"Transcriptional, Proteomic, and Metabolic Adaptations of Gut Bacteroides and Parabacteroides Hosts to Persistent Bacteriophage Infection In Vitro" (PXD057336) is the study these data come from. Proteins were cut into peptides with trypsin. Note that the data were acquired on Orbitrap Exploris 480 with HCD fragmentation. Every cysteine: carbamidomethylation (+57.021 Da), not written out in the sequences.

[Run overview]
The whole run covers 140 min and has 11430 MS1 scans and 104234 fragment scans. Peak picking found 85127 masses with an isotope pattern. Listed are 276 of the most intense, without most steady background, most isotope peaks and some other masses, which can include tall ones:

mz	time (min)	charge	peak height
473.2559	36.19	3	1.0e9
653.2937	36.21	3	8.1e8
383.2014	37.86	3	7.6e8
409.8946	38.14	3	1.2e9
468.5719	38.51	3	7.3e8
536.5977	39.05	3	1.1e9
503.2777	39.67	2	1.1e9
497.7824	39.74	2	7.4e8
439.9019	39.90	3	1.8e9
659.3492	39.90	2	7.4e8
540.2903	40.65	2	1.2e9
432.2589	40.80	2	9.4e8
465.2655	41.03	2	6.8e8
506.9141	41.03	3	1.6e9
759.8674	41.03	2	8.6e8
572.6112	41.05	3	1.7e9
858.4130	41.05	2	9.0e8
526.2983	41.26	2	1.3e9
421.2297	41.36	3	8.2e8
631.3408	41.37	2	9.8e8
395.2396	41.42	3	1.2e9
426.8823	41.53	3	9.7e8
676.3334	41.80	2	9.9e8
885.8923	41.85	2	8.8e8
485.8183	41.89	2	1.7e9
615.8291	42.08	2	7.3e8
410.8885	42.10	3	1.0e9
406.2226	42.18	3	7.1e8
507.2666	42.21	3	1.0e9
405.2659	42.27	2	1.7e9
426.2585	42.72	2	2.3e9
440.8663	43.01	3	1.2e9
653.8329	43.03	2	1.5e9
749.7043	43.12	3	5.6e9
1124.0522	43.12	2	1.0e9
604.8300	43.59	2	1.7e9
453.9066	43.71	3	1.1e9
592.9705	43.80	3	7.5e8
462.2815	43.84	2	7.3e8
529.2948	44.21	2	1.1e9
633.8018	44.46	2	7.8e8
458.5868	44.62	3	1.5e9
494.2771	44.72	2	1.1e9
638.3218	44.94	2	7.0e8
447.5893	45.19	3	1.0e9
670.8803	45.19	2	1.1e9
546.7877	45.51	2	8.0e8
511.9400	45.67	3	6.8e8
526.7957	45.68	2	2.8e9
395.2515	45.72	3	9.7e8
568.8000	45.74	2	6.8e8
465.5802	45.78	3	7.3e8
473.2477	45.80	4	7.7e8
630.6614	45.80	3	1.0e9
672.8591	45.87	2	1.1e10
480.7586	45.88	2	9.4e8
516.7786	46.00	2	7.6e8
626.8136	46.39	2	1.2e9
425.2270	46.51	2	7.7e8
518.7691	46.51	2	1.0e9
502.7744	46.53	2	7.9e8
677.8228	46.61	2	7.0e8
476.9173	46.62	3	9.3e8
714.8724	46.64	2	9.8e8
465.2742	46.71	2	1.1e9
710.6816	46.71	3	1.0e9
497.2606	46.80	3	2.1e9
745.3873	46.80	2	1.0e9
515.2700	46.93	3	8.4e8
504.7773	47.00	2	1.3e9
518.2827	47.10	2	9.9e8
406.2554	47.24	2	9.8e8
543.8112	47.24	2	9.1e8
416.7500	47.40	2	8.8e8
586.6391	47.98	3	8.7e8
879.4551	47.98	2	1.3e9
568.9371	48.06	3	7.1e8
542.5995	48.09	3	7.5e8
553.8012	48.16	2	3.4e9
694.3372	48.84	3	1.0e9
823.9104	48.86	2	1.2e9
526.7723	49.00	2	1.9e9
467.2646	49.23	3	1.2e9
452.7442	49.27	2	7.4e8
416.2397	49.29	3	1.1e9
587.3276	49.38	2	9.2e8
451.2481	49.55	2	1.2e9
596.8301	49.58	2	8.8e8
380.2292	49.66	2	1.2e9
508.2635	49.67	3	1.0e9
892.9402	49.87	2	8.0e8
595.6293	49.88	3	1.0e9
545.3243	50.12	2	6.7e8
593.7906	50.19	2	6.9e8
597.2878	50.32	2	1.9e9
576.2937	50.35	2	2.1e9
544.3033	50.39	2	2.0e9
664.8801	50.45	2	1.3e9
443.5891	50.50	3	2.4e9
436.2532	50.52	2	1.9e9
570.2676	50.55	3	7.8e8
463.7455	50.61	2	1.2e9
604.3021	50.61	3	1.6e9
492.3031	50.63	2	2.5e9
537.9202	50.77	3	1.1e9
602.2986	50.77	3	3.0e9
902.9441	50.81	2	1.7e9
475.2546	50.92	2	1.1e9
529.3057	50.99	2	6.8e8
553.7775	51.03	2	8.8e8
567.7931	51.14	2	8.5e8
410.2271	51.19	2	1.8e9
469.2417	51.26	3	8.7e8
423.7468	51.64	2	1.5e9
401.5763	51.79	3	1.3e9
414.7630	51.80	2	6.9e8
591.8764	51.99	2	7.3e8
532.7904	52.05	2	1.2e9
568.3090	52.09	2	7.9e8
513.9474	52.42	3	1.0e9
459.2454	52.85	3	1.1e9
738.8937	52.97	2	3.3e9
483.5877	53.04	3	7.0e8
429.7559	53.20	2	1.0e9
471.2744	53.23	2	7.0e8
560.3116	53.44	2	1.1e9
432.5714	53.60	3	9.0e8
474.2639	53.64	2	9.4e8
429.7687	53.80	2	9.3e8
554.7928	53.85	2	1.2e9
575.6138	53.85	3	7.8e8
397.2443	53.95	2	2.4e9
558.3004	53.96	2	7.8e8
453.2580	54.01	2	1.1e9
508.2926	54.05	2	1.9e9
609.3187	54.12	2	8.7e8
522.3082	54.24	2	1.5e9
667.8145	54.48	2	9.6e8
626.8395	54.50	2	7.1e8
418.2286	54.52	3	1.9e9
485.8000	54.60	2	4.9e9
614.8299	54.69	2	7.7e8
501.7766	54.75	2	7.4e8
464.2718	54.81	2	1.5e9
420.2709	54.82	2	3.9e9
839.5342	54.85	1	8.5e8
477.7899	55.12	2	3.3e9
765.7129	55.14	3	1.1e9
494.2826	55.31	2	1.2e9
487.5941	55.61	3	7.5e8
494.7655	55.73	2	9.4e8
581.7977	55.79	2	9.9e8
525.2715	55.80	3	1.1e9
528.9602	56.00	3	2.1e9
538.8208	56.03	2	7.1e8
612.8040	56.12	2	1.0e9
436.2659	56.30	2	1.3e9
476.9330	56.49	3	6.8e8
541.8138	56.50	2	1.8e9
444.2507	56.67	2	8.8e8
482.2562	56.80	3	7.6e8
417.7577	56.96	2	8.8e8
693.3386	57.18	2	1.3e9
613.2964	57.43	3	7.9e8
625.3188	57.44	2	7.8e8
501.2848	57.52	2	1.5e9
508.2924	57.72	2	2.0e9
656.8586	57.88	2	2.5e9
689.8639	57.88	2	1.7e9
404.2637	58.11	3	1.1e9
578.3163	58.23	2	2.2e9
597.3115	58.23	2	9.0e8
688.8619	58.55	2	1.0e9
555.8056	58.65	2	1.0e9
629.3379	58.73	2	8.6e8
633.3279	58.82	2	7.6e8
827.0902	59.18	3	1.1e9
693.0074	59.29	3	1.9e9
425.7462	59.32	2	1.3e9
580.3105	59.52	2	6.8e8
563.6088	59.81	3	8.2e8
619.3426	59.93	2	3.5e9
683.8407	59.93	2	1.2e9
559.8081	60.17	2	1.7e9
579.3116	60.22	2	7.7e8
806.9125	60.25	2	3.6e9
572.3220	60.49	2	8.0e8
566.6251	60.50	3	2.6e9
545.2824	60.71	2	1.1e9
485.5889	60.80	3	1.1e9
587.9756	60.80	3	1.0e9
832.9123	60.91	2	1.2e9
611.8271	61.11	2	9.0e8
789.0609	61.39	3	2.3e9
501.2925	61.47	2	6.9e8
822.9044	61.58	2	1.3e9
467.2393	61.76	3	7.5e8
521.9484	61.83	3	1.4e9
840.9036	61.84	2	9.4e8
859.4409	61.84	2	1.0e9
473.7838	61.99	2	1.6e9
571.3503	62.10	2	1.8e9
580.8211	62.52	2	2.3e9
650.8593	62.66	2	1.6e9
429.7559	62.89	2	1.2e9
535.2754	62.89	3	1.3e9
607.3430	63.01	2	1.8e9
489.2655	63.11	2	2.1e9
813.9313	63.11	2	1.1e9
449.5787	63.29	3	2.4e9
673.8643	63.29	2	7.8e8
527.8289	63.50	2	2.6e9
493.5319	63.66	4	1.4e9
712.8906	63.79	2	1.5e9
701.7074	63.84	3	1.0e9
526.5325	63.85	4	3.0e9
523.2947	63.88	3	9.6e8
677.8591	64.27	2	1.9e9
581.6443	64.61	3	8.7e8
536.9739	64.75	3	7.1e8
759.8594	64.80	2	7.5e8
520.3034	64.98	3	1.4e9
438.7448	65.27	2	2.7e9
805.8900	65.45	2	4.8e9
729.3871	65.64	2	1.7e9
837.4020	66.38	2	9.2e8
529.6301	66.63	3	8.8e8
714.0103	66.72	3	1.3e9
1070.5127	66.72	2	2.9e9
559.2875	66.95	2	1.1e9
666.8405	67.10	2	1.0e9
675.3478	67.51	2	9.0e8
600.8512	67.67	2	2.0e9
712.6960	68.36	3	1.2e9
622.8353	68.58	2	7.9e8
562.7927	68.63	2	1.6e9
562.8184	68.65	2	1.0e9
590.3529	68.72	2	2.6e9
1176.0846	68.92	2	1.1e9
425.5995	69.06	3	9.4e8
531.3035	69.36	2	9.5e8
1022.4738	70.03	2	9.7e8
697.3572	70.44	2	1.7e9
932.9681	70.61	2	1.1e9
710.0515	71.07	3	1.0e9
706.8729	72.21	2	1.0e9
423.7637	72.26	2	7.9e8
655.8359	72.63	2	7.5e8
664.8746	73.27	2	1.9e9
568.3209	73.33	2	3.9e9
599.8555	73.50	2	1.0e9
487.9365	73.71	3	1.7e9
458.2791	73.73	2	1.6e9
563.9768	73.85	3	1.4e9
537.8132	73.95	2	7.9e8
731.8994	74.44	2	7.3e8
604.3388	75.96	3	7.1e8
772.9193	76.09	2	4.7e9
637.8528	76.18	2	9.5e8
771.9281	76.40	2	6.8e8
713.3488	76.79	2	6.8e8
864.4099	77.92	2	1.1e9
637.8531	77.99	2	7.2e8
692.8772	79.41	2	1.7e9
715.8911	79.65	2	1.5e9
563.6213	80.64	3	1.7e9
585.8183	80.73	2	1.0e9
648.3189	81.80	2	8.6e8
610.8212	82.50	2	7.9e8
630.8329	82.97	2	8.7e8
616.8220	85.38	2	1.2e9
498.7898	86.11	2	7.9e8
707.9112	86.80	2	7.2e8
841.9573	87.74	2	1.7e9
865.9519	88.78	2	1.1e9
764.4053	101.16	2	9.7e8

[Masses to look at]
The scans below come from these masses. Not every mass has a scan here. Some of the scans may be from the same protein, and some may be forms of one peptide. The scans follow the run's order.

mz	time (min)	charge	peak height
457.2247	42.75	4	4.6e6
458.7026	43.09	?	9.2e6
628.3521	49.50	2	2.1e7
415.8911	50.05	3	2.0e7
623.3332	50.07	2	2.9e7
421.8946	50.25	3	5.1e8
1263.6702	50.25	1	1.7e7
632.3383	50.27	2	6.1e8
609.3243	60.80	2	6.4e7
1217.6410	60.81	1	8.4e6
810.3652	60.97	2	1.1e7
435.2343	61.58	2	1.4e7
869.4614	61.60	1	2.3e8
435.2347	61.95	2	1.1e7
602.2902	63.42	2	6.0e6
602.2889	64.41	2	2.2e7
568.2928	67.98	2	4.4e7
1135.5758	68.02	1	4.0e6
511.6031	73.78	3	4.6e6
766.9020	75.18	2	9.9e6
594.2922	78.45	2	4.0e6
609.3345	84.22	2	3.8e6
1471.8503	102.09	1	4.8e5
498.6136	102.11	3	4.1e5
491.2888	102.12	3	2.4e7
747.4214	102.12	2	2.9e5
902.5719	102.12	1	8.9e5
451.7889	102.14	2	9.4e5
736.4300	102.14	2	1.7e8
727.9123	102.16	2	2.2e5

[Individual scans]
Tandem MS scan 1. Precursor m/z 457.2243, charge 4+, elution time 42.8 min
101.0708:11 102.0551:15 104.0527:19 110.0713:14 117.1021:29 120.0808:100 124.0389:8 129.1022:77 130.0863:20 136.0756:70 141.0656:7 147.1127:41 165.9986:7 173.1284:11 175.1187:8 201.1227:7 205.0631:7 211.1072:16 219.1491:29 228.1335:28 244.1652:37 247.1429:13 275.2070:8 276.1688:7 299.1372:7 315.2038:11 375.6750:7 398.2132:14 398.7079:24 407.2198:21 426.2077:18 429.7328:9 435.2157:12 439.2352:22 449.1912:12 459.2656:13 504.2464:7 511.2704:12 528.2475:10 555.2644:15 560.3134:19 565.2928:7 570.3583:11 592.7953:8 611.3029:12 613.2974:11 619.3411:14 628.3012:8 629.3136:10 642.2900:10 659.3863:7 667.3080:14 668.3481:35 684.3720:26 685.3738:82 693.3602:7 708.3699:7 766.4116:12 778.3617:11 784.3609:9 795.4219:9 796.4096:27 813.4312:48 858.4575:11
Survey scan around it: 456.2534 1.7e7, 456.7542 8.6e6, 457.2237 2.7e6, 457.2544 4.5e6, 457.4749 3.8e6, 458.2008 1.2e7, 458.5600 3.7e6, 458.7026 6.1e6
Candidates: {"ANRGENYYDEIKEPK": 0.90}
Protein: ATP-grasp domain-containing protein (DWX27_06905, A0AAQ0LQJ9, Bacteroides intestinalis)
Interpreted peaks:
* 147.1127 = y1
* 244.1652 = y2
* 858.4575 = y7
* 429.7328 = y7(2+)
* 592.7953 = y9(2+)
* 528.2475 = b5
* 642.2900 = b6
* 129.1022 = y1-18
* 130.0863 = y1-17
* 102.0551 = immonium E
* 136.0756 = immonium Y

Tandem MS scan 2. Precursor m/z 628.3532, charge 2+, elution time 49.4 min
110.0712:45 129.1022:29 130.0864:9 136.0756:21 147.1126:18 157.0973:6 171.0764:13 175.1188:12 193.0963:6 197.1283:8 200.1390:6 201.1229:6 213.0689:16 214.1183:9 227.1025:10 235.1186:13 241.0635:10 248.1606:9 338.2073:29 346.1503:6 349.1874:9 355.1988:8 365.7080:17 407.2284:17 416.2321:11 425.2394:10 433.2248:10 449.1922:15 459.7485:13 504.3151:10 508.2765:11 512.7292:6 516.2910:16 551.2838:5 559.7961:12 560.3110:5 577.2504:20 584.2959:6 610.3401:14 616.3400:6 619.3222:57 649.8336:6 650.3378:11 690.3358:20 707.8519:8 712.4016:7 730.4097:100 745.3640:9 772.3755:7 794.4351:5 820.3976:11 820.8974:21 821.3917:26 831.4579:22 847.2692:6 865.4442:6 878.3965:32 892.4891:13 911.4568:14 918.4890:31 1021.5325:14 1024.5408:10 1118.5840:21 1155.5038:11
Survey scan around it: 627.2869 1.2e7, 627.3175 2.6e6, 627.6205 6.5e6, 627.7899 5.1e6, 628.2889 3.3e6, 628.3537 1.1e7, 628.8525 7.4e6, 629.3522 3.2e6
Candidates: {"(pyro)-QILSTPEKQTK": 0.90}
Protein: DNA-binding response regulator (DW712_05915, A0A3E4KZ94, Bacteroides intestinalis)
Interpreted peaks:
* 147.1126 = y1
* 248.1606 = y2
* 504.3151 = y4
* 730.4097 = y6
* 365.7080 = y6(2+)
* 831.4579 = y7
* 416.2321 = y7(2+)
* 918.4890 = y8
* 459.7485 = y8(2+)
* 516.2910 = y9(2+)
* 338.2073 = b3
* 425.2394 = b4
* 129.1022 = y1-18
* 130.0864 = y1-17
* 712.4016 = y6-18
* 407.2284 = b4-18
* 508.2765 = b5-18
* 197.1283 = a2
* 355.1988 = int(PEK)
Likely interfering peptide: VGGYGMIQGGCR, 2+, precursor 627.79. Ions: b2 157.0973, y1 175.1188, b3 214.1183, y4 449.1922, y5 577.2504, y6 690.3358, y8 878.3965, y11 1155.5038

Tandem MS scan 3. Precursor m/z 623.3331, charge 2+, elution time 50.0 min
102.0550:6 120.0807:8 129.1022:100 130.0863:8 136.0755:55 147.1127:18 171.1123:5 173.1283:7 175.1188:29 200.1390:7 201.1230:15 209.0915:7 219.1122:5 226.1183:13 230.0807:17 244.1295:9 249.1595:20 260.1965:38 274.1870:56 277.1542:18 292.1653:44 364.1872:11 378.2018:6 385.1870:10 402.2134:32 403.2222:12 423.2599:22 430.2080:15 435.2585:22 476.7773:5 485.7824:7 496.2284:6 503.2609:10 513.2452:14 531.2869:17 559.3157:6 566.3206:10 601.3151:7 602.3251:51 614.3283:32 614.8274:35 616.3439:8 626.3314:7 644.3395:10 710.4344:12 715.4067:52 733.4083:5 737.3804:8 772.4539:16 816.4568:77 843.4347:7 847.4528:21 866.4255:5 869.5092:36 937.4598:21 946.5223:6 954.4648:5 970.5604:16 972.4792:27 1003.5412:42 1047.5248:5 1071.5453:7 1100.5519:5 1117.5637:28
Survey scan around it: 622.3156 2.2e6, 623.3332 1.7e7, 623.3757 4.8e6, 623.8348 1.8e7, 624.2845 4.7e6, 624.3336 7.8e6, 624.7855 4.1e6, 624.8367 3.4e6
Candidates: {"KD(-h2o)GFTLAQEVR": 0.85}
Protein: DNA-binding response regulator (DW712_05915, A0A3E4KZ94, Bacteroides intestinalis)
Interpreted peaks:
* 175.1188 = y1
* 274.1870 = y2
* 531.2869 = y4
* 602.3251 = y5
* 715.4067 = y6
* 816.4568 = y7
* 1117.5637 = y10
* 226.1183 = b2
* 430.2080 = b4
* 644.3395 = b6
* 843.4347 = b8
* 972.4792 = b9
* 1071.5453 = b10
* 209.0915 = b2-17
* 513.2452 = b5-18
* 626.3314 = b6-18
* 954.4648 = b9-18
* 402.2134 = a4
* 616.3439 = a6
* 614.3283 = p-18(2+)
* 102.0550 = immonium E
* 120.0807 = immonium F
* 614.8274 = p-18(2+)+i

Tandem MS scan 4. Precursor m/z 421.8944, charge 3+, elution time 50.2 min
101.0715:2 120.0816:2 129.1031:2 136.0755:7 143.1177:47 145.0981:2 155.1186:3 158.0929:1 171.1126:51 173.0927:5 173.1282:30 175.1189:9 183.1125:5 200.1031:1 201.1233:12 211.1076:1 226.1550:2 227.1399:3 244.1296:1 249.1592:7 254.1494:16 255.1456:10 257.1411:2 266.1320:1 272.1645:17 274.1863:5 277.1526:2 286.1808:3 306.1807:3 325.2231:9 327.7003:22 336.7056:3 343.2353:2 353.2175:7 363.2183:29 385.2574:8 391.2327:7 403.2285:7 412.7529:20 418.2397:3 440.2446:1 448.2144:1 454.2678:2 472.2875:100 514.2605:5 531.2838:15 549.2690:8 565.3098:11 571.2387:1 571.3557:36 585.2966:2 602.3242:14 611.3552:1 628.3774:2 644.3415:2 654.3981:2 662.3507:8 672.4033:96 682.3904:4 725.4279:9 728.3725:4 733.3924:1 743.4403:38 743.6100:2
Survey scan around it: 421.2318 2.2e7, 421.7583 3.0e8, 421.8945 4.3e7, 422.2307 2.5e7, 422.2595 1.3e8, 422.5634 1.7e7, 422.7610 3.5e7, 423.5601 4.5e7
Relative to scan 3, this peptide measures about 18.01 Da heavier. Recurring here: scan 3's y1, y2, y4 and y5. Shifted by that mass: scan 3's b2 to 244.1296, b4 to 448.2144, b6 to 662.3507.
Candidates: {"KDGFTLAQEVR": 0.90}
Protein: DNA-binding response regulator (DW712_05915, A0A3E4KZ94, Bacteroides intestinalis)
Interpreted peaks:
* 175.1189 = y1
* 274.1863 = y2
* 403.2285 = y3
* 531.2838 = y4
* 602.3242 = y5
* 244.1296 = b2
* 448.2144 = b4
* 549.2690 = b5
* 662.3507 = b6
* 733.3924 = b7
* 158.0929 = y1-17
* 514.2605 = y4-17
* 257.1411 = y4-18(2+)
* 585.2966 = y5-17
* 266.1320 = b5-18(2+)
* 644.3415 = b6-18
* 101.0715 = immonium Q
* 120.0816 = immonium F
Likely interfering peptide: VATVSLPR, 2+, precursor 421.76. Ions: b2 171.1126, y3 385.2574, y4 472.2875, y5 571.3557, y6 672.4033, y7 743.4403

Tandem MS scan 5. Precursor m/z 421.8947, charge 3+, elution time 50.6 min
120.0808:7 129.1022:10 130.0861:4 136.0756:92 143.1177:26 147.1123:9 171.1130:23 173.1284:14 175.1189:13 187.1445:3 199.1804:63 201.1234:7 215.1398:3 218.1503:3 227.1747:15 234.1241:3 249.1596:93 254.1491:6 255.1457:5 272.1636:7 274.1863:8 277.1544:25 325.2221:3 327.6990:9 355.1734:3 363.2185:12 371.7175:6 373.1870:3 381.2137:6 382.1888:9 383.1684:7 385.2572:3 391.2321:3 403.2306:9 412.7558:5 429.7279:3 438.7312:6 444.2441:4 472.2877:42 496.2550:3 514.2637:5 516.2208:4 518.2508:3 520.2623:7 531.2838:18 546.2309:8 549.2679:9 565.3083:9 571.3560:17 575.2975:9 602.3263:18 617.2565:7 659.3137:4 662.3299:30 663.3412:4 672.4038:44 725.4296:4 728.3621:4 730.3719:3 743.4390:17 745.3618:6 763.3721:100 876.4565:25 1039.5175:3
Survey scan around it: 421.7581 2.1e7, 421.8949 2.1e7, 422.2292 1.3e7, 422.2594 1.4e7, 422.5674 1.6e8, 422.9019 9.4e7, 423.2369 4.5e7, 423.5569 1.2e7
The same precursor as scan 4 and at about the same time. Shared peaks include scan 4's b5, y1, y2, y3, y4 and y5.
Candidates: {"KDGFTLAQEVR": 0.90}
Protein: DNA-binding response regulator (DW712_05915, A0A3E4KZ94, Bacteroides intestinalis)
Interpreted peaks:
* 175.1189 = y1
* 274.1863 = y2
* 403.2306 = y3
* 531.2838 = y4
* 602.3263 = y5
* 549.2679 = b5
* 514.2637 = y4-17
* 120.0808 = immonium F
Likely interfering peptide: LLYITSGHYAK, 3+, precursor 422.57. Ions: y1 147.1123, y2 218.1503, b2 227.1747, y3 381.2137, y5 575.2975, y6 662.3299, y7 763.3721, y8 876.4565, y9 1039.5175

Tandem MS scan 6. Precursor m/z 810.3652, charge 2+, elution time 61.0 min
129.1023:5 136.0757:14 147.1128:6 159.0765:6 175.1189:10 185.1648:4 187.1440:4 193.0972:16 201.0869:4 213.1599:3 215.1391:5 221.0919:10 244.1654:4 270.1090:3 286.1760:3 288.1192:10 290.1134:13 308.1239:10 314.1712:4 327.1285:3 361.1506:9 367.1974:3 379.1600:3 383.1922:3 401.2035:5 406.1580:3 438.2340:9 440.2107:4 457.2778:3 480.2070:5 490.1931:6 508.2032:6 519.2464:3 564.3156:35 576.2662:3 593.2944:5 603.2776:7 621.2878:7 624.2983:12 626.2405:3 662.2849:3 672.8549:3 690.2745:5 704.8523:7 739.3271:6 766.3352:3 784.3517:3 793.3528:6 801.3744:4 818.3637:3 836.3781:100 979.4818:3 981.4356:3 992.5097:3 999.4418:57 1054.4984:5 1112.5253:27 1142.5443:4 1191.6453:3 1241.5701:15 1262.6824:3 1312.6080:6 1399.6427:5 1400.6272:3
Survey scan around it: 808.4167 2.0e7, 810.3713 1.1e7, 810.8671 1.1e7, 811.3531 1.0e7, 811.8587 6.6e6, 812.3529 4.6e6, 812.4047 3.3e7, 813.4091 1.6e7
Candidates: {"GYSAELYPDGEAGYK": 0.99}
Protein: DNA-binding response regulator (DW712_05915, A0A3E4KZ94, Bacteroides intestinalis)
Interpreted peaks:
* 147.1128 = y1
* 367.1974 = y3
* 438.2340 = y4
* 624.2983 = y6
* 739.3271 = y7
* 836.3781 = y8
* 999.4418 = y9
* 1112.5253 = y10
* 1241.5701 = y11
* 1312.6080 = y12
* 1399.6427 = y13
* 221.0919 = b2
* 308.1239 = b3
* 379.1600 = b4
* 508.2032 = b5
* 621.2878 = b6
* 784.3517 = b7
* 129.1023 = y1-18
* 818.3637 = y8-18
* 981.4356 = y9-18
* 290.1134 = b3-18
* 361.1506 = b4-18
* 490.1931 = b5-18
* 603.2776 = b6-18
* 766.3352 = b7-18
* 193.0972 = a2
* 480.2070 = a5
* 593.2944 = a6
* 159.0765 = int(SA)
* 201.0869 = int(AE)
* 270.1090 = int(PDG)
* 288.1192 = int(SAE)
* 314.1712 = int(AEL)
* 401.2035 = int(SAEL)
* 136.0757 = immonium Y

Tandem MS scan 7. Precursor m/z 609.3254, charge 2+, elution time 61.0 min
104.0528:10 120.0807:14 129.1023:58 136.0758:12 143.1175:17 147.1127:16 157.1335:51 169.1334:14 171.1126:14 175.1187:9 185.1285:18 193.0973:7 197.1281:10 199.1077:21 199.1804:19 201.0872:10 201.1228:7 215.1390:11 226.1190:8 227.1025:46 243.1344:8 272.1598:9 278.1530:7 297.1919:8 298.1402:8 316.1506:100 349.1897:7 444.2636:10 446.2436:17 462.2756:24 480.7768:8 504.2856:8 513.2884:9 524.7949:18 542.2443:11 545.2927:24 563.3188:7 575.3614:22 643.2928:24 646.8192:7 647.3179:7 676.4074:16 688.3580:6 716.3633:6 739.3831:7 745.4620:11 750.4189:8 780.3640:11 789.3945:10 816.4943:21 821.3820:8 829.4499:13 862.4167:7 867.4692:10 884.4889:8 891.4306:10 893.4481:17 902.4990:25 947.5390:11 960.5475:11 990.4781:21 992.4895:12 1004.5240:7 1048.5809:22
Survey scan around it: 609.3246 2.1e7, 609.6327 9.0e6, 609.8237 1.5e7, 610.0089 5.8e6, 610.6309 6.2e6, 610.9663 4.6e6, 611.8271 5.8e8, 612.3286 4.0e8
Candidates: {"GYKLITPEPEA": 0.85}
Protein: DNA-binding response regulator (DW712_05915, A0A3E4KZ94, Bacteroides intestinalis)
Interpreted peaks:
* 316.1506 = y3
* 542.2443 = y5
* 643.2928 = y6
* 349.1897 = b3
* 462.2756 = b4
* 575.3614 = b5
* 676.4074 = b6
* 902.4990 = b8
* 201.0872 = y2-18
* 298.1402 = y3-18
* 444.2636 = b4-18
* 884.4889 = b8-18
* 193.0973 = a2
* 136.0758 = immonium Y
Likely interfering peptide: AVTMADITKLR, 2+, precursor 609.85. Ions: b2 171.1126, y1 175.1187, b3 272.1598, y6 745.4620, y7 816.4943, y8 947.5390, y9 1048.5809

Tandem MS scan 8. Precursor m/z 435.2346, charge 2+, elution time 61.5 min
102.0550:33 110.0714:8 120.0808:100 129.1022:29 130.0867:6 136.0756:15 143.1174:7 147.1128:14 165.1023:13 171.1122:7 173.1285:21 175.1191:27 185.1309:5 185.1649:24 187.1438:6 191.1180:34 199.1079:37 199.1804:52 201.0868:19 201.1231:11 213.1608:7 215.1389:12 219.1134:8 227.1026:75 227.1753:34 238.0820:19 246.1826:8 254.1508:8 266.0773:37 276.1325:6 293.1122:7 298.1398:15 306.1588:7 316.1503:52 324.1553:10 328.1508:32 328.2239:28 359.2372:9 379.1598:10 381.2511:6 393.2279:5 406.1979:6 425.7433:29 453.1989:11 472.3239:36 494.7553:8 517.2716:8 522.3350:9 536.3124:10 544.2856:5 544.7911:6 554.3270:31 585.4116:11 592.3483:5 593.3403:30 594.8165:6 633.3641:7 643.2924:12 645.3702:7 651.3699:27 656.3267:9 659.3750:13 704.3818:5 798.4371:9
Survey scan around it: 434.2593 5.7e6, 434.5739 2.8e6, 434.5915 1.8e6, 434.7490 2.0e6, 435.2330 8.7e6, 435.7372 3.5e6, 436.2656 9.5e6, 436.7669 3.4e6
Compared with scan 7, the neutral mass is about 348.18 Da lighter. The peaks in common include that scan's y3 and y6. Moved by the same mass: scan 7's b5 to 227.1753 (b2 here), b6 to 328.2239 (b3 here).
Candidates: {"LITPEPEA": 0.98}
Protein: DNA-binding response regulator (DW712_05915, A0A3E4KZ94, Bacteroides intestinalis)
Interpreted peaks:
* 316.1503 = y3
* 643.2924 = y6
* 227.1753 = b2
* 328.2239 = b3
* 651.3699 = b6
* 201.0868 = y2-18
* 298.1398 = y3-18
* 536.3124 = b5-18
* 633.3641 = b6-18
* 199.1804 = a2
* 324.1553 = int(PEP)
* 328.1508 = int(TPE)
* 453.1989 = int(PEPE)
* 102.0550 = immonium E

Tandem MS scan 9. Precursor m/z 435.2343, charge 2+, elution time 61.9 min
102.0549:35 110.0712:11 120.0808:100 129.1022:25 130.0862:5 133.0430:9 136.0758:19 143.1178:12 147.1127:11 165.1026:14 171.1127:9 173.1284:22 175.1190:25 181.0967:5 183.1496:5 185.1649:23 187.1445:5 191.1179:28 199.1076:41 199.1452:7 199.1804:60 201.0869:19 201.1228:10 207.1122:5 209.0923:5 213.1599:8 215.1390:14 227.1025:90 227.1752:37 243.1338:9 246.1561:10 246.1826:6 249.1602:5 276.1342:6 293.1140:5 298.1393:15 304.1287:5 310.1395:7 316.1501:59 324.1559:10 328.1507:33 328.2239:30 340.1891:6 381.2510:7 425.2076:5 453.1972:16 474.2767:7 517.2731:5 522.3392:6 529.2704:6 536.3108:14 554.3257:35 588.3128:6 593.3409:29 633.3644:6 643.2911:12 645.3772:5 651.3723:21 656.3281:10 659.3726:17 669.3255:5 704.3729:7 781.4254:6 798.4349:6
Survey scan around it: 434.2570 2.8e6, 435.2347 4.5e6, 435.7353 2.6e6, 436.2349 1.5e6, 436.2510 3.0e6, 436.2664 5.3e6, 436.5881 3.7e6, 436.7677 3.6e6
Same precursor as scan 8 and at about the same time. Recurring here: scan 8's b2, b3, b6, y3 and y6.
Candidates: {"LITPEPEA": 0.98}
Protein: DNA-binding response regulator (DW712_05915, A0A3E4KZ94, Bacteroides intestinalis)
Interpreted peaks:
* 316.1501 = y3
* 643.2911 = y6
* 227.1752 = b2
* 328.2239 = b3
* 554.3257 = b5
* 651.3723 = b6
* 201.0869 = y2-18
* 298.1393 = y3-18
* 536.3108 = b5-18
* 633.3644 = b6-18
* 199.1804 = a2
* 310.1395 = int(TPE-18)
* 324.1559 = int(PEP)
* 328.1507 = int(TPE)
* 453.1972 = int(PEPE)
* 102.0549 = immonium E

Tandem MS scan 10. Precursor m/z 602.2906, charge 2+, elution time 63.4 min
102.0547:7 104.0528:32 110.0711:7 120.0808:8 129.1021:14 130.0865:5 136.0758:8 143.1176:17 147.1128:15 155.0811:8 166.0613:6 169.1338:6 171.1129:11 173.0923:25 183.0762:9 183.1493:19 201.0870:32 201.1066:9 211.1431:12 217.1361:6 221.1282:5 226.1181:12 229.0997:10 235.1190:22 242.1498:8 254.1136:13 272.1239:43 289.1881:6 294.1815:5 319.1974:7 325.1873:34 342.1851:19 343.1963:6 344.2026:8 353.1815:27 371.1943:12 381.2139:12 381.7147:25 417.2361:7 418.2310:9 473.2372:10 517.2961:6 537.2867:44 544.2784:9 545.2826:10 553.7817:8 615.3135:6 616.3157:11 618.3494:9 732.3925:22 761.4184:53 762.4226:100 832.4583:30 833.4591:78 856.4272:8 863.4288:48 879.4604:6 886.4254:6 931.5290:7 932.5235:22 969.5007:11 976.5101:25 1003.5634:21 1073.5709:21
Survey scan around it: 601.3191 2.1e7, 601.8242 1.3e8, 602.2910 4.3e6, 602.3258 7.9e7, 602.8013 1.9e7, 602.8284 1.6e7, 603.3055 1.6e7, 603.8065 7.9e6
Candidates: {"IGM(ox)FTFDTQK": 0.90}
Protein: DNA-binding response regulator (DW712_05915, A0A3E4KZ94, Bacteroides intestinalis)
Interpreted peaks:
* 147.1128 = y1
* 886.4254 = y7
* 171.1129 = b2
* 129.1021 = y1-18
* 130.0865 = y1-17
* 473.2372 = y4-18
* 143.1176 = a2
* 104.0528 = immonium M
* 120.0808 = immonium F
Likely interfering peptide: EAAVAPFVEAAK, 2+, precursor 601.82. Ions: b2 201.0870, b3 272.1239, y3 289.1881, b4 371.1943, y4 418.2310, y5 517.2961, y7 761.4184, y8 832.4583, y9 931.5290

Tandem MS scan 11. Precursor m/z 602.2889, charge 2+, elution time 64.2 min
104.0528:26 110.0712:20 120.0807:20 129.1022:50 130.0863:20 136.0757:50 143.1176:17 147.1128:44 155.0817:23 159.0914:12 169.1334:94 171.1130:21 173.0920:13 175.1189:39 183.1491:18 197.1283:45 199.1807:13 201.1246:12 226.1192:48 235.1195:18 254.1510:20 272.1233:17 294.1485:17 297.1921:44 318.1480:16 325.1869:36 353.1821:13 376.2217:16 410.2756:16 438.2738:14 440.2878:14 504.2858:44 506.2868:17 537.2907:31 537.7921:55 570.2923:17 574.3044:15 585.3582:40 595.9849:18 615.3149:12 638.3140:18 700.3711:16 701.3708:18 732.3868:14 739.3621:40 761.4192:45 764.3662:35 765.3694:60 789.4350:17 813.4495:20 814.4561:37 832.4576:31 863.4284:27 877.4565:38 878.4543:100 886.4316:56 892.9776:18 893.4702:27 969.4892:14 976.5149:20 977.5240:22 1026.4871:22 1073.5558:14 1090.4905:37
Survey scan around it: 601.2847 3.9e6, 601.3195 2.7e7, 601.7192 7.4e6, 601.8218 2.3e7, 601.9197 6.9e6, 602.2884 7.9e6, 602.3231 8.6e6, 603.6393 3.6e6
Same precursor as scan 10. Shared peaks include scan 10's b2, y1 and y7.
Candidates: {"IGM(ox)FTFDTQK": 0.99}
Protein: DNA-binding response regulator (DW712_05915, A0A3E4KZ94, Bacteroides intestinalis)
Interpreted peaks:
* 147.1128 = y1
* 376.2217 = y3
* 638.3140 = y5
* 739.3621 = y6
* 886.4316 = y7
* 1090.4905 = y9
* 171.1130 = b2
* 318.1480 = b3
* 129.1022 = y1-18
* 130.0863 = y1-17
* 1026.4871 = y9-64
* 254.1510 = b3-64
* 143.1176 = a2
* 570.2923 = p-64(2+)
* 104.0528 = immonium M
* 120.0807 = immonium F
Likely interfering peptide: AGPVLMEPIM(ox)K, 2+, precursor 601.32. Ions: b3 226.1192, y2 294.1485, b4 325.1869, b5 438.2738, y4 504.2858, y6 764.3662, y7 877.4565, y8 976.5149

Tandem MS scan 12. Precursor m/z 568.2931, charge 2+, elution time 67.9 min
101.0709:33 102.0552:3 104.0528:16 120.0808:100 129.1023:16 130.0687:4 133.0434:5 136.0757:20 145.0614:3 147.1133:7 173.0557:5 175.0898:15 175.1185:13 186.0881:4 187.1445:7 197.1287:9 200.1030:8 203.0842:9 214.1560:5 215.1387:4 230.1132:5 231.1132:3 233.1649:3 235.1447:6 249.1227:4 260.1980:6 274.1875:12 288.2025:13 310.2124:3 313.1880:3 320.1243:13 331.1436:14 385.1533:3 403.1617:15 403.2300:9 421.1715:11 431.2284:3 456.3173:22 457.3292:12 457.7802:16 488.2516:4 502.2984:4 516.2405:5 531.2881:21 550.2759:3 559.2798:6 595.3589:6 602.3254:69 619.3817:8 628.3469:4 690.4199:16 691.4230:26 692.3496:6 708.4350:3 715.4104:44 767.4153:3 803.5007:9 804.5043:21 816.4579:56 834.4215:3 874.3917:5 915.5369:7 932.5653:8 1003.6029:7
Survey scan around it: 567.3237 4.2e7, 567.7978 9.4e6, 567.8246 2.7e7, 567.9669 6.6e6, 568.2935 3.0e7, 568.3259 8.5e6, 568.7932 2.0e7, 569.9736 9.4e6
Compared with scan 4, the neutral mass is about 128.09 Da lighter. Shared peaks include that scan's y1, y2, y3, y4 and y5. Moved by the same mass: scan 4's b4 to 320.1243 (b3 here), b5 to 421.1715 (b4 here).
Candidates: {"DGFTLAQEVR": 0.99}
Protein: DNA-binding response regulator (DW712_05915, A0A3E4KZ94, Bacteroides intestinalis)
Interpreted peaks:
* 175.1185 = y1
* 274.1875 = y2
* 403.2300 = y3
* 531.2881 = y4
* 602.3254 = y5
* 715.4104 = y6
* 816.4579 = y7
* 173.0557 = b2
* 320.1243 = b3
* 421.1715 = b4
* 403.1617 = b4-18
* 516.2405 = b5-18
* 145.0614 = a2
* 559.2798 = p-18(2+)
* 187.1445 = int(TL-28)
* 197.1287 = int(TL-18)
* 200.1030 = int(AQ)
* 215.1387 = int(TL)
* 231.1132 = int(FT-18)
* 249.1227 = int(FT)
* 313.1880 = int(LAQ)
* 101.0709 = immonium Q
* 102.0552 = immonium E
* 120.0808 = immonium F
Likely interfering peptide: MAQIAYPVIK, 2+, precursor 567.32. Ions: y1 147.1133, b2 203.0842, y2 260.1980, b3 331.1436, y4 456.3173, y5 619.3817, y6 690.4199, y7 803.5007

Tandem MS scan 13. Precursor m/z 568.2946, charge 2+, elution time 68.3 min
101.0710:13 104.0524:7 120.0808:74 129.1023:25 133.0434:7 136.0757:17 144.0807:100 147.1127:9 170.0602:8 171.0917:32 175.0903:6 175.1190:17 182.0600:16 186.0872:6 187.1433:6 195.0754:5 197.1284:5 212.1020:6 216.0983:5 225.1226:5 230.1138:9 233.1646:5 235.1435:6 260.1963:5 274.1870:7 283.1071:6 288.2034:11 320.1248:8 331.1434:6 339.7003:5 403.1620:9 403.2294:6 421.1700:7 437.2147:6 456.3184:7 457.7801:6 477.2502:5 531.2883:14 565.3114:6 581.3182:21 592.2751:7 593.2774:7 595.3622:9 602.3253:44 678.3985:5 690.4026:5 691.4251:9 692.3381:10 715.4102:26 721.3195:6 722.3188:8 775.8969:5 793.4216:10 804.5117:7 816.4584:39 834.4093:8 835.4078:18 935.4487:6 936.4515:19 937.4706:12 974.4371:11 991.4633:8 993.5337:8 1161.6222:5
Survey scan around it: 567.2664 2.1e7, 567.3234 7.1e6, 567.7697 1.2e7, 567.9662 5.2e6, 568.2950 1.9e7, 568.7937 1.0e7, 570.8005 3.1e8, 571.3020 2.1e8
Same precursor as scan 12 and at about the same time. Recurring here: scan 12's b4, y1, y2, y3, y4, y5, y6 and y7.
Candidates: {"DGFTLAQEVR": 0.90}
Protein: DNA-binding response regulator (DW712_05915, A0A3E4KZ94, Bacteroides intestinalis)
Interpreted peaks:
* 175.1190 = y1
* 274.1870 = y2
* 403.2294 = y3
* 531.2883 = y4
* 602.3253 = y5
* 715.4102 = y6
* 816.4584 = y7
* 320.1248 = b3
* 421.1700 = b4
* 403.1620 = b4-18
* 101.0710 = immonium Q
* 120.0808 = immonium F

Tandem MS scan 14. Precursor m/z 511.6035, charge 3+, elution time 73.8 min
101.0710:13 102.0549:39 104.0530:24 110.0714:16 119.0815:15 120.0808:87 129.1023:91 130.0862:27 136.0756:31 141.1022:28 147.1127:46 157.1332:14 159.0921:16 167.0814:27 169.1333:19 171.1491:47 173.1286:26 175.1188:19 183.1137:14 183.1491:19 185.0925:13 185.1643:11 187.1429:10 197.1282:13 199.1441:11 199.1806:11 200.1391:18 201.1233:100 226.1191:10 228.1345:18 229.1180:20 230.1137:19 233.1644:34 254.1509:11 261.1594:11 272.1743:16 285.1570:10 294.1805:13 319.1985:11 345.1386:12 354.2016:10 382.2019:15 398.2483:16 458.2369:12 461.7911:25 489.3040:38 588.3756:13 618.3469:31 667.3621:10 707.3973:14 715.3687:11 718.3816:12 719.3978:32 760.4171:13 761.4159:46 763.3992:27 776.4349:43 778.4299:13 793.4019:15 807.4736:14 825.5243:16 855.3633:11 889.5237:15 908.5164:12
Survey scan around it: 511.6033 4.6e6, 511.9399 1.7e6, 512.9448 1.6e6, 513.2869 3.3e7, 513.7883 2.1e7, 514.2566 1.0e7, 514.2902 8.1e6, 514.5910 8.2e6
Candidates: {"IWSALNETEGLTAK": 0.85}
Protein: Winged helix-turn-helix domain-containing protein (DW712_20690, A0A139LVP2, Bacteroides intestinalis)
Interpreted peaks:
* 147.1127 = y1
* 319.1985 = y3
* 489.3040 = y5
* 618.3469 = y6
* 719.3978 = y7
* 458.2369 = b4
* 129.1023 = y1-18
* 130.0862 = y1-17
* 200.1391 = y2-18
* 201.1233 = y2-17
* 667.3621 = b6-18
* 272.1743 = a2
* 345.1386 = int(NET)
* 102.0549 = immonium E
* 159.0921 = immonium W

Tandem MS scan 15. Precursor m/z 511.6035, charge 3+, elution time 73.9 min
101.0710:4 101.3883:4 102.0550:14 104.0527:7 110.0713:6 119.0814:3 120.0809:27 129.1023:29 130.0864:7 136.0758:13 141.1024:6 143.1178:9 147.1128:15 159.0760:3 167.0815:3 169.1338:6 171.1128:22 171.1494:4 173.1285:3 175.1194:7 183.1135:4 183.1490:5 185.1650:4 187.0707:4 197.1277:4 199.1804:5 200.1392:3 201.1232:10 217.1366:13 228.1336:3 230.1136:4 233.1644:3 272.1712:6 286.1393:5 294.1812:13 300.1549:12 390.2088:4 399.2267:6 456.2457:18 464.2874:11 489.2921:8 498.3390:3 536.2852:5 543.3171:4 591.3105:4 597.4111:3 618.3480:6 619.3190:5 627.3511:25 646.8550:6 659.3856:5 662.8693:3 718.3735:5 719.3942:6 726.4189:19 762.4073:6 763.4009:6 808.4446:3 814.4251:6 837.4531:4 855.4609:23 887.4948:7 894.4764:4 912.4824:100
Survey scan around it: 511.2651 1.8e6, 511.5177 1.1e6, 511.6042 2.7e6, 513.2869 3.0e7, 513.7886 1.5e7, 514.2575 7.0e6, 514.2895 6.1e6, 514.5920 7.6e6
The same precursor as scan 14 and at about the same time. The peaks in common include scan 14's y1, y6 and y7.
Candidates: {"IWSALNETEGLTAK": 0.60}
Protein: Winged helix-turn-helix domain-containing protein (DW712_20690, A0A139LVP2, Bacteroides intestinalis), if the peptide is right
Interpreted peaks:
* 147.1128 = y1
* 618.3480 = y6
* 719.3942 = y7
* 814.4251 = b7
* 129.1023 = y1-18
* 130.0864 = y1-17
* 200.1392 = y2-18
* 201.1232 = y2-17
* 272.1712 = a2
* 102.0550 = immonium E

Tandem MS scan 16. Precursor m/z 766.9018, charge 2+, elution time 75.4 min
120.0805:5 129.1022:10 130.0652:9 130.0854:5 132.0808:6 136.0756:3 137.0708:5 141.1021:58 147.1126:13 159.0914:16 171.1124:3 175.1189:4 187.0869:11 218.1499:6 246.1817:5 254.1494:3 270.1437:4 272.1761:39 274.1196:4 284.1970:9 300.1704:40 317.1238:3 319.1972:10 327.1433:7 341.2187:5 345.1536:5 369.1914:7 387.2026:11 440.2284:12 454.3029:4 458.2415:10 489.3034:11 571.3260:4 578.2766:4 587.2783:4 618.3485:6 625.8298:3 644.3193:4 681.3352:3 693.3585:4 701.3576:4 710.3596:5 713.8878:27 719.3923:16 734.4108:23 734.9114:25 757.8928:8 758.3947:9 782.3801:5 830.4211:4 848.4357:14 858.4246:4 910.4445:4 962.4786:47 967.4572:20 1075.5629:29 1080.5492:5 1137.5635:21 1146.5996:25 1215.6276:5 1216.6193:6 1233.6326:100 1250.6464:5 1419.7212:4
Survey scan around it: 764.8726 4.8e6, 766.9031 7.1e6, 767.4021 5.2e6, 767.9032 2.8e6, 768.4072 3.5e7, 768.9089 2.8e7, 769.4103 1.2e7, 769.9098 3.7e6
Same neutral mass as scan 14, at another charge, but 2 min later. Shared peaks include scan 14's b4, y1, y3, y5, y6 and y7.
Candidates: {"IWSALNETEGLTAK": 0.99}
Protein: Winged helix-turn-helix domain-containing protein (DW712_20690, A0A139LVP2, Bacteroides intestinalis)
Interpreted peaks:
* 147.1126 = y1
* 218.1499 = y2
* 319.1972 = y3
* 489.3034 = y5
* 618.3485 = y6
* 719.3923 = y7
* 848.4357 = y8
* 962.4786 = y9
* 1075.5629 = y10
* 1146.5996 = y11
* 1233.6326 = y12
* 1419.7212 = y13
* 710.3596 = y13(2+)
* 300.1704 = b2
* 387.2026 = b3
* 458.2415 = b4
* 571.3260 = b5
* 129.1022 = y1-18
* 130.0854 = y1-17
* 830.4211 = y8-18
* 1215.6276 = y12-18
* 701.3576 = y13-18(2+)
* 369.1914 = b3-18
* 440.2284 = b4-18
* 272.1761 = a2
* 757.8928 = p-18(2+)
* 758.3947 = p-17(2+)
* 171.1124 = int(GL)
* 274.1196 = int(WS)
* 327.1433 = int(WSA-18)
* 345.1536 = int(WSA)
* 159.0914 = immonium W

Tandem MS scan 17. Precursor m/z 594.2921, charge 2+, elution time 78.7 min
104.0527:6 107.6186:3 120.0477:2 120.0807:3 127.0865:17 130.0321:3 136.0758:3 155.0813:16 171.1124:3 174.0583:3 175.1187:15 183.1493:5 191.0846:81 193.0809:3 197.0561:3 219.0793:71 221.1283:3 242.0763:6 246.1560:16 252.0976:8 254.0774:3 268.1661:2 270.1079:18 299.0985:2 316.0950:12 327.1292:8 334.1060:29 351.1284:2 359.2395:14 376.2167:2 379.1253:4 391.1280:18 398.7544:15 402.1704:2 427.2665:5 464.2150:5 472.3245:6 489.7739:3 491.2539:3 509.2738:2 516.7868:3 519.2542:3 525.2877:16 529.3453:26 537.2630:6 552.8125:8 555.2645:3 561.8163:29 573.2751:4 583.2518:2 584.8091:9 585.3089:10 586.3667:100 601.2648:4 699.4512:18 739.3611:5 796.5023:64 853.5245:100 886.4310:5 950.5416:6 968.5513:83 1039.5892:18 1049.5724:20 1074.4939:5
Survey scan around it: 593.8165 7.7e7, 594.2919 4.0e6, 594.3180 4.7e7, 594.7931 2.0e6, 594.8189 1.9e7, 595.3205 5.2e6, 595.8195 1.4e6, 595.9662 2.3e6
Against scan 11, this peptide measures about 15.99 Da lighter. Shared peaks include scan 11's b2, y3, y6 and y7. Shifted by that mass: that scan's y9 to 1074.4939.
Candidates: {"IGMFTFDTQK": 0.90}
Protein: DNA-binding response regulator (DW712_05915, A0A3E4KZ94, Bacteroides intestinalis)
Interpreted peaks:
* 376.2167 = y3
* 739.3611 = y6
* 886.4310 = y7
* 1074.4939 = y9
* 171.1124 = b2
* 104.0527 = immonium M
* 120.0807 = immonium F
Likely interfering peptide: M(ox)ADGPLGGLLAR, 2+, precursor 593.82. Ions: y1 175.1187, b2 219.0793, y2 246.1560, b3 334.1060, y3 359.2395, b4 391.1280, y4 472.3245, y5 529.3453, y6 586.3667, b6 601.2648, y7 699.4512, y8 796.5023, y9 853.5245, y10 968.5513, y11 1039.5892

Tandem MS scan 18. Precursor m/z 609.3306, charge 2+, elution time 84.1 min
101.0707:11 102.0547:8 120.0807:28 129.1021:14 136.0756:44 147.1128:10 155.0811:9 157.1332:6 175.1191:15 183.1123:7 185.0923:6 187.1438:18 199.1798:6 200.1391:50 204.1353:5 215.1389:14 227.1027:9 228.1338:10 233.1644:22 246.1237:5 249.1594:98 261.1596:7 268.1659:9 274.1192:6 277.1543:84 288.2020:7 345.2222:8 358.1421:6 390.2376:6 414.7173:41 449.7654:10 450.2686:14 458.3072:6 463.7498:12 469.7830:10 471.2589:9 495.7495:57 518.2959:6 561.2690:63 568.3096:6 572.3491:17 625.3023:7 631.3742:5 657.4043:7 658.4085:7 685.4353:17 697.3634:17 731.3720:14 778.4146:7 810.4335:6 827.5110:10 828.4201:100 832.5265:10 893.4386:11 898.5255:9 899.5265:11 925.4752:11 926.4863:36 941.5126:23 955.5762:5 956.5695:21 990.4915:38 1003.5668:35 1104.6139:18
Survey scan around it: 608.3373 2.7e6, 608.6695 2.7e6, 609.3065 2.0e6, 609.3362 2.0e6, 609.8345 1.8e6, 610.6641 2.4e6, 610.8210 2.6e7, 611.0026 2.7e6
Candidates: {"YILPGIPMEGK": 0.90}
Protein: ATP-grasp domain-containing protein (DWX27_06905, A0AAQ0LQJ9, Bacteroides intestinalis)
Interpreted peaks:
* 147.1128 = y1
* 204.1353 = y2
* 561.2690 = y5
* 731.3720 = y7
* 828.4201 = y8
* 414.7173 = y8(2+)
* 941.5126 = y9
* 471.2589 = y9(2+)
* 277.1543 = b2
* 390.2376 = b3
* 129.1021 = y1-18
* 249.1594 = a2
* 155.0811 = int(PG)
* 268.1659 = int(LPG)
* 358.1421 = int(PME)
* 625.3023 = int(PGIPME)
* 102.0547 = immonium E
* 136.0756 = immonium Y
Likely interfering peptide: NLPDM(ox)LTELR, 2+, precursor 609.31. Ions: y1 175.1191, b2 228.1338, y2 288.2020, y4 518.2959, y5 631.3742, y6 778.4146, y7 893.4386, y8 990.4915

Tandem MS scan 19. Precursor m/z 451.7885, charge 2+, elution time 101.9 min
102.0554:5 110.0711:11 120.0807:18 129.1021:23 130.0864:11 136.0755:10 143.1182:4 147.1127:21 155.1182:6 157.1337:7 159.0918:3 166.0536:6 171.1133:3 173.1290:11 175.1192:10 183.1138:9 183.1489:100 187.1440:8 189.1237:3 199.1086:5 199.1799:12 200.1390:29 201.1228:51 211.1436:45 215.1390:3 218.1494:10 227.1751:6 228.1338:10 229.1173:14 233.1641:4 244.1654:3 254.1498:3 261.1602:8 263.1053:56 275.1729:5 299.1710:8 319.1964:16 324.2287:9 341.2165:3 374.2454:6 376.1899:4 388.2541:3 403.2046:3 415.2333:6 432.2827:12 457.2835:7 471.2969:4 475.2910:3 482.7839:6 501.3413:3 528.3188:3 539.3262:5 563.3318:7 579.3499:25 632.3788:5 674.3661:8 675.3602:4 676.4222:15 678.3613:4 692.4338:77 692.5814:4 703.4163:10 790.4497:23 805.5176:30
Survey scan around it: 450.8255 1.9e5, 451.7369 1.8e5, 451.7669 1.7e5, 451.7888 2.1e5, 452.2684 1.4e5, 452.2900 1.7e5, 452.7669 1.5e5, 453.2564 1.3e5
Candidates: {"PIIFLTAK": 0.98}
Protein: DNA-binding response regulator (DW712_05915, A0A3E4KZ94, Bacteroides intestinalis)
Interpreted peaks:
* 147.1127 = y1
* 218.1494 = y2
* 319.1964 = y3
* 432.2827 = y4
* 579.3499 = y5
* 692.4338 = y6
* 805.5176 = y7
* 211.1436 = b2
* 324.2287 = b3
* 471.2969 = b4
* 129.1021 = y1-18
* 130.0864 = y1-17
* 200.1390 = y2-18
* 201.1228 = y2-17
* 183.1489 = a2
* 187.1440 = int(LT-28)
* 199.1799 = int(II-28)
* 215.1390 = int(LT)
* 227.1751 = int(II)
* 233.1641 = int(IF-28)
* 261.1602 = int(IF)
* 374.2454 = int(IIF)
* 475.2910 = int(IFLT)
* 120.0807 = immonium F

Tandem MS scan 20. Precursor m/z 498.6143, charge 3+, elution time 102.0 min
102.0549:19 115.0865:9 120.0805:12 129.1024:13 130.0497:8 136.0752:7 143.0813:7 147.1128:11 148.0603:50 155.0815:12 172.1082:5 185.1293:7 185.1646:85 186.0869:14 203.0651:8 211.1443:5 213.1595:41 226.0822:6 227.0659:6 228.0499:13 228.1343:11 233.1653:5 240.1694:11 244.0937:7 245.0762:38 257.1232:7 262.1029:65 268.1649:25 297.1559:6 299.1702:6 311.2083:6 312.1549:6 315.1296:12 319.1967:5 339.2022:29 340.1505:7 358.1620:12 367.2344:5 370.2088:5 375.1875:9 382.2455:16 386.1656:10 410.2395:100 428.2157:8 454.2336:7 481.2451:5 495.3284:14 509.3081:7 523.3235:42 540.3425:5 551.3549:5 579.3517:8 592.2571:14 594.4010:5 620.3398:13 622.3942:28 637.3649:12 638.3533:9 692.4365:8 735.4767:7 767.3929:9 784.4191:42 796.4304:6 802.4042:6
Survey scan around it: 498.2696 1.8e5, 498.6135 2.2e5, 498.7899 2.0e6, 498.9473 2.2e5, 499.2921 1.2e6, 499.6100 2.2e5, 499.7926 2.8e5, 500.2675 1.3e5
Candidates: {"AANAEIPIIFLTAK with a sodium ion in place of a proton (+21.982 Da); the site is not settled": 0.30}
Protein: DNA-binding response regulator (DW712_05915, A0A3E4KZ94, Bacteroides intestinalis), if the peptide is right
Interpreted peaks:
* 147.1128 = y1
* 319.1967 = y3
* 579.3517 = y5
* 692.4365 = y6
* 143.0813 = b2
* 257.1232 = b3
* 802.4042 = b8
* 129.1024 = y1-18
* 115.0865 = a2
* 120.0805 = immonium F

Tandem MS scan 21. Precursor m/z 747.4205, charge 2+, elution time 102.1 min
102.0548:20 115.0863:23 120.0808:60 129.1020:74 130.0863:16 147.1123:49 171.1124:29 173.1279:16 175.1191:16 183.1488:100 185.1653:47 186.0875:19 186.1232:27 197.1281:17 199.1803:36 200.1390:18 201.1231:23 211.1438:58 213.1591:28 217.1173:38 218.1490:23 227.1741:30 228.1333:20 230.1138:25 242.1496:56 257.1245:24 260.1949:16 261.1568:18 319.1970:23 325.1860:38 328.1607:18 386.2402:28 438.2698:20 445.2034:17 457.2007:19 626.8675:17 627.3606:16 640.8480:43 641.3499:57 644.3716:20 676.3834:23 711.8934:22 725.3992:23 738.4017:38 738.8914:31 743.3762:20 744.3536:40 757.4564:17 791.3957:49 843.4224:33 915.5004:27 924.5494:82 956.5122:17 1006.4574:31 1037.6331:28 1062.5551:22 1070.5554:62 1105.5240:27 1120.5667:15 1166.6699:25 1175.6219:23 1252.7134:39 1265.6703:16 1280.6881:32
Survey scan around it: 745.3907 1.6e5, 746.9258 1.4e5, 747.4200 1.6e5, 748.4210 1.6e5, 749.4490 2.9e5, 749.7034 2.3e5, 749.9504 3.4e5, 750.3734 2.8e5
Candidates: unassigned

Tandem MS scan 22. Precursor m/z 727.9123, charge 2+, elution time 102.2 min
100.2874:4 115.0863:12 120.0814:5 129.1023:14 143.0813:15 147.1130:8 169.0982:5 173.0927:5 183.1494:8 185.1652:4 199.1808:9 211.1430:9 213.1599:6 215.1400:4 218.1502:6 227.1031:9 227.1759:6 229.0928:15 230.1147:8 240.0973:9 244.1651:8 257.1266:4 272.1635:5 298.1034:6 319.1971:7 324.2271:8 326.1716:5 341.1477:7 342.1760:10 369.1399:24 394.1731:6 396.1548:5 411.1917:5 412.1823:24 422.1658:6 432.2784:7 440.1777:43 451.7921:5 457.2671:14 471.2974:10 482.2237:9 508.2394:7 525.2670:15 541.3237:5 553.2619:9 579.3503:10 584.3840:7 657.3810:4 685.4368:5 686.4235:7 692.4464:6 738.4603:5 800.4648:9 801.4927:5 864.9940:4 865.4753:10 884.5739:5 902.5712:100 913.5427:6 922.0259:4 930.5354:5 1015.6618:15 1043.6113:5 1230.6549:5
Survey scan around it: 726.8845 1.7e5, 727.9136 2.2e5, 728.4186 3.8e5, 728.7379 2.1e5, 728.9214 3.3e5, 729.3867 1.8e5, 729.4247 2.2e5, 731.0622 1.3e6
Relative to scan 19, this peptide measures about 552.25 Da heavier. The peaks in common include scan 19's y1, y2, y3, y4 and y5.
Candidates: {"AAN(-nh3)AEIPIIFLTAK": 0.65}
Protein: DNA-binding response regulator (DW712_05915, A0A3E4KZ94, Bacteroides intestinalis), if the peptide is right
Interpreted peaks:
* 147.1130 = y1
* 218.1502 = y2
* 319.1971 = y3
* 432.2784 = y4
* 579.3503 = y5
* 902.5712 = y8
* 451.7921 = y8(2+)
* 1015.6618 = y9
* 143.0813 = b2
* 240.0973 = b3
* 440.1777 = b5
* 553.2619 = b6
* 129.1023 = y1-18
* 422.1658 = b5-18
* 115.0863 = a2
* 412.1823 = a5
* 525.2670 = a6
* 173.0927 = int(TA)
* 183.1494 = int(IP-28)
* 199.1808 = int(II-28)
* 211.1430 = int(IP)
* 215.1400 = int(LT)
* 227.1759 = int(II)
* 298.1034 = int(N(-nh3)AE)
* 324.2271 = int(IPI)
* 369.1399 = int(AN(-nh3)AE)
* 471.2974 = int(PIIF)
* 584.3840 = int(PIIFL)
* 120.0814 = immonium F

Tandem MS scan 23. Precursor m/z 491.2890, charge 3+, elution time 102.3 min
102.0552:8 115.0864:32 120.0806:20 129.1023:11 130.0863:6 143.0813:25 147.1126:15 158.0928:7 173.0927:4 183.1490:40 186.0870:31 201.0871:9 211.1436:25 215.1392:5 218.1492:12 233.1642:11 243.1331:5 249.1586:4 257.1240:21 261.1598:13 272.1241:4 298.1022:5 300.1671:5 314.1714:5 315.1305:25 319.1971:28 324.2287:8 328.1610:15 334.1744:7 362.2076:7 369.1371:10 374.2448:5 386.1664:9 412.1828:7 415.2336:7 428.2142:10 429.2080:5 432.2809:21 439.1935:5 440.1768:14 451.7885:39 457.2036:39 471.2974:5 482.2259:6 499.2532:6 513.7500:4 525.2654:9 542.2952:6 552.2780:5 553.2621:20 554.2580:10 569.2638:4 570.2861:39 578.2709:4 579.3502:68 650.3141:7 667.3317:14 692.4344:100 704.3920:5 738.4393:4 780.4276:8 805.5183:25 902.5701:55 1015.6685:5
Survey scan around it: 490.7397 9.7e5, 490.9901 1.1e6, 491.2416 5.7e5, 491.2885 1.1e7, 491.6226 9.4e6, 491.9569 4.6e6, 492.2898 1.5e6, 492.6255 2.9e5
Relative to scan 19, the neutral mass is about 569.28 Da heavier. Recurring here: that scan's y1, y2, y3, y4, y5, y6 and y7. Moved by the same mass: scan 19's b2 to 780.4276 (b8 here).
Candidates: {"AANAEIPIIFLTAK": 0.99}
Protein: DNA-binding response regulator (DW712_05915, A0A3E4KZ94, Bacteroides intestinalis)
Interpreted peaks:
* 147.1126 = y1
* 218.1492 = y2
* 319.1971 = y3
* 432.2809 = y4
* 579.3502 = y5
* 692.4344 = y6
* 805.5183 = y7
* 902.5701 = y8
* 451.7885 = y8(2+)
* 143.0813 = b2
* 257.1240 = b3
* 328.1610 = b4
* 457.2036 = b5
* 570.2861 = b6
* 780.4276 = b8
* 129.1023 = y1-18
* 130.0863 = y1-17
* 439.1935 = b5-18
* 440.1768 = b5-17
* 552.2780 = b6-18
* 553.2621 = b6-17
* 650.3141 = b7-17
* 115.0864 = a2
* 300.1671 = a4
* 429.2080 = a5
* 542.2952 = a6
* 158.0928 = int(AN-28)
* 173.0927 = int(TA)
* 183.1490 = int(IP-28)
* 186.0870 = int(AN)
* 201.0871 = int(AE)
* 211.1436 = int(IP)
* 215.1392 = int(LT)
* 233.1642 = int(IF-28)
* 243.1331 = int(EI)
* 261.1598 = int(IF)
* 314.1714 = int(AEI)
* 315.1305 = int(NAE)
* 324.2287 = int(IPI)
* 362.2076 = int(FLT)
* 374.2448 = int(IIF)
* 386.1664 = int(ANAE)
* 428.2142 = int(NAEI)
* 471.2974 = int(PIIF)
* 102.0552 = immonium E
* 120.0806 = immonium F

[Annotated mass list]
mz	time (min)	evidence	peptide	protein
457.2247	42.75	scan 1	ANRGENYYDEIKEPK	ATP-grasp domain-containing protein (A0AAQ0LQJ9)
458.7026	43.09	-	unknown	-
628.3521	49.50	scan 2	(pyro)-QILSTPEKQTK	DNA-binding response regulator (A0A3E4KZ94)
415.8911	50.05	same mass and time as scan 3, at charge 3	KD(-h2o)GFTLAQEVR	DNA-binding response regulator (A0A3E4KZ94)
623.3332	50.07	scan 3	KD(-h2o)GFTLAQEVR	DNA-binding response regulator (A0A3E4KZ94)
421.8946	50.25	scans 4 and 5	KDGFTLAQEVR	DNA-binding response regulator (A0A3E4KZ94)
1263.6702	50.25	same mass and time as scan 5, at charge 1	KDGFTLAQEVR	DNA-binding response regulator (A0A3E4KZ94)
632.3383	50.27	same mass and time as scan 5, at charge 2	KDGFTLAQEVR	DNA-binding response regulator (A0A3E4KZ94)
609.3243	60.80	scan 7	GYKLITPEPEA	DNA-binding response regulator (A0A3E4KZ94)
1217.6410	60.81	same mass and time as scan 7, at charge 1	GYKLITPEPEA	DNA-binding response regulator (A0A3E4KZ94)
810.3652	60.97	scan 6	GYSAELYPDGEAGYK	DNA-binding response regulator (A0A3E4KZ94)
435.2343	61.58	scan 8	LITPEPEA	DNA-binding response regulator (A0A3E4KZ94)
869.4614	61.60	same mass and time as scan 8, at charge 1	LITPEPEA	DNA-binding response regulator (A0A3E4KZ94)
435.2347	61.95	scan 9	LITPEPEA	DNA-binding response regulator (A0A3E4KZ94)
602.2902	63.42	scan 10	IGM(ox)FTFDTQK	DNA-binding response regulator (A0A3E4KZ94)
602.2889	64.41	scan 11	IGM(ox)FTFDTQK	DNA-binding response regulator (A0A3E4KZ94)
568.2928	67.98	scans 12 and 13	DGFTLAQEVR	DNA-binding response regulator (A0A3E4KZ94)
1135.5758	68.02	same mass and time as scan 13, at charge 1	DGFTLAQEVR	DNA-binding response regulator (A0A3E4KZ94)
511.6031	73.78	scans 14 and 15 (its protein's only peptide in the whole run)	IWSALNETEGLTAK	Winged helix-turn-helix domain-containing protein (A0A139LVP2) (rests on one peptide)
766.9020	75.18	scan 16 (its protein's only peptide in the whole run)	IWSALNETEGLTAK	Winged helix-turn-helix domain-containing protein (A0A139LVP2) (rests on one peptide)
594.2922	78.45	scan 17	IGMFTFDTQK	DNA-binding response regulator (A0A3E4KZ94)
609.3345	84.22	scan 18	YILPGIPMEGK	ATP-grasp domain-containing protein (A0AAQ0LQJ9)
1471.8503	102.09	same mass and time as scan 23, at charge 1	AANAEIPIIFLTAK	DNA-binding response regulator (A0A3E4KZ94)
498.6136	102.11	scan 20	AANAEIPIIFLTAK + a sodium ion in place of a proton (+21.982 Da) (site open) (only a guess)	DNA-binding response regulator (A0A3E4KZ94), if the peptide is right
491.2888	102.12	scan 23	AANAEIPIIFLTAK	DNA-binding response regulator (A0A3E4KZ94)
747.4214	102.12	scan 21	unknown	-
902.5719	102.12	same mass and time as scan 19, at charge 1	PIIFLTAK	DNA-binding response regulator (A0A3E4KZ94)
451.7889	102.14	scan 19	PIIFLTAK	DNA-binding response regulator (A0A3E4KZ94)
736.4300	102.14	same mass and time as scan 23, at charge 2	AANAEIPIIFLTAK	DNA-binding response regulator (A0A3E4KZ94)
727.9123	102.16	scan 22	AAN(-nh3)AEIPIIFLTAK (uncertain)	DNA-binding response regulator (A0A3E4KZ94), if the peptide is right

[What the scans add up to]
- Scans 1 and 18: 2 peptides of ATP-grasp domain-containing protein (DWX27_06905, A0AAQ0LQJ9, Bacteroides intestinalis). These scans cover residues 102-112 and 301-315 of its 369 residues.
- Scans 2, 3, 4, 5, 6, 7, 8, 9, 10, 11, 12, 13, 17, 19 and 23: 9 peptides of DNA-binding response regulator (DW712_05915, A0A3E4KZ94, Bacteroides intestinalis). These scans cover residues 31-45, 64-88, 139-159 and 226-236 of its 236 residues. Scans 20 and 22 may belong here too.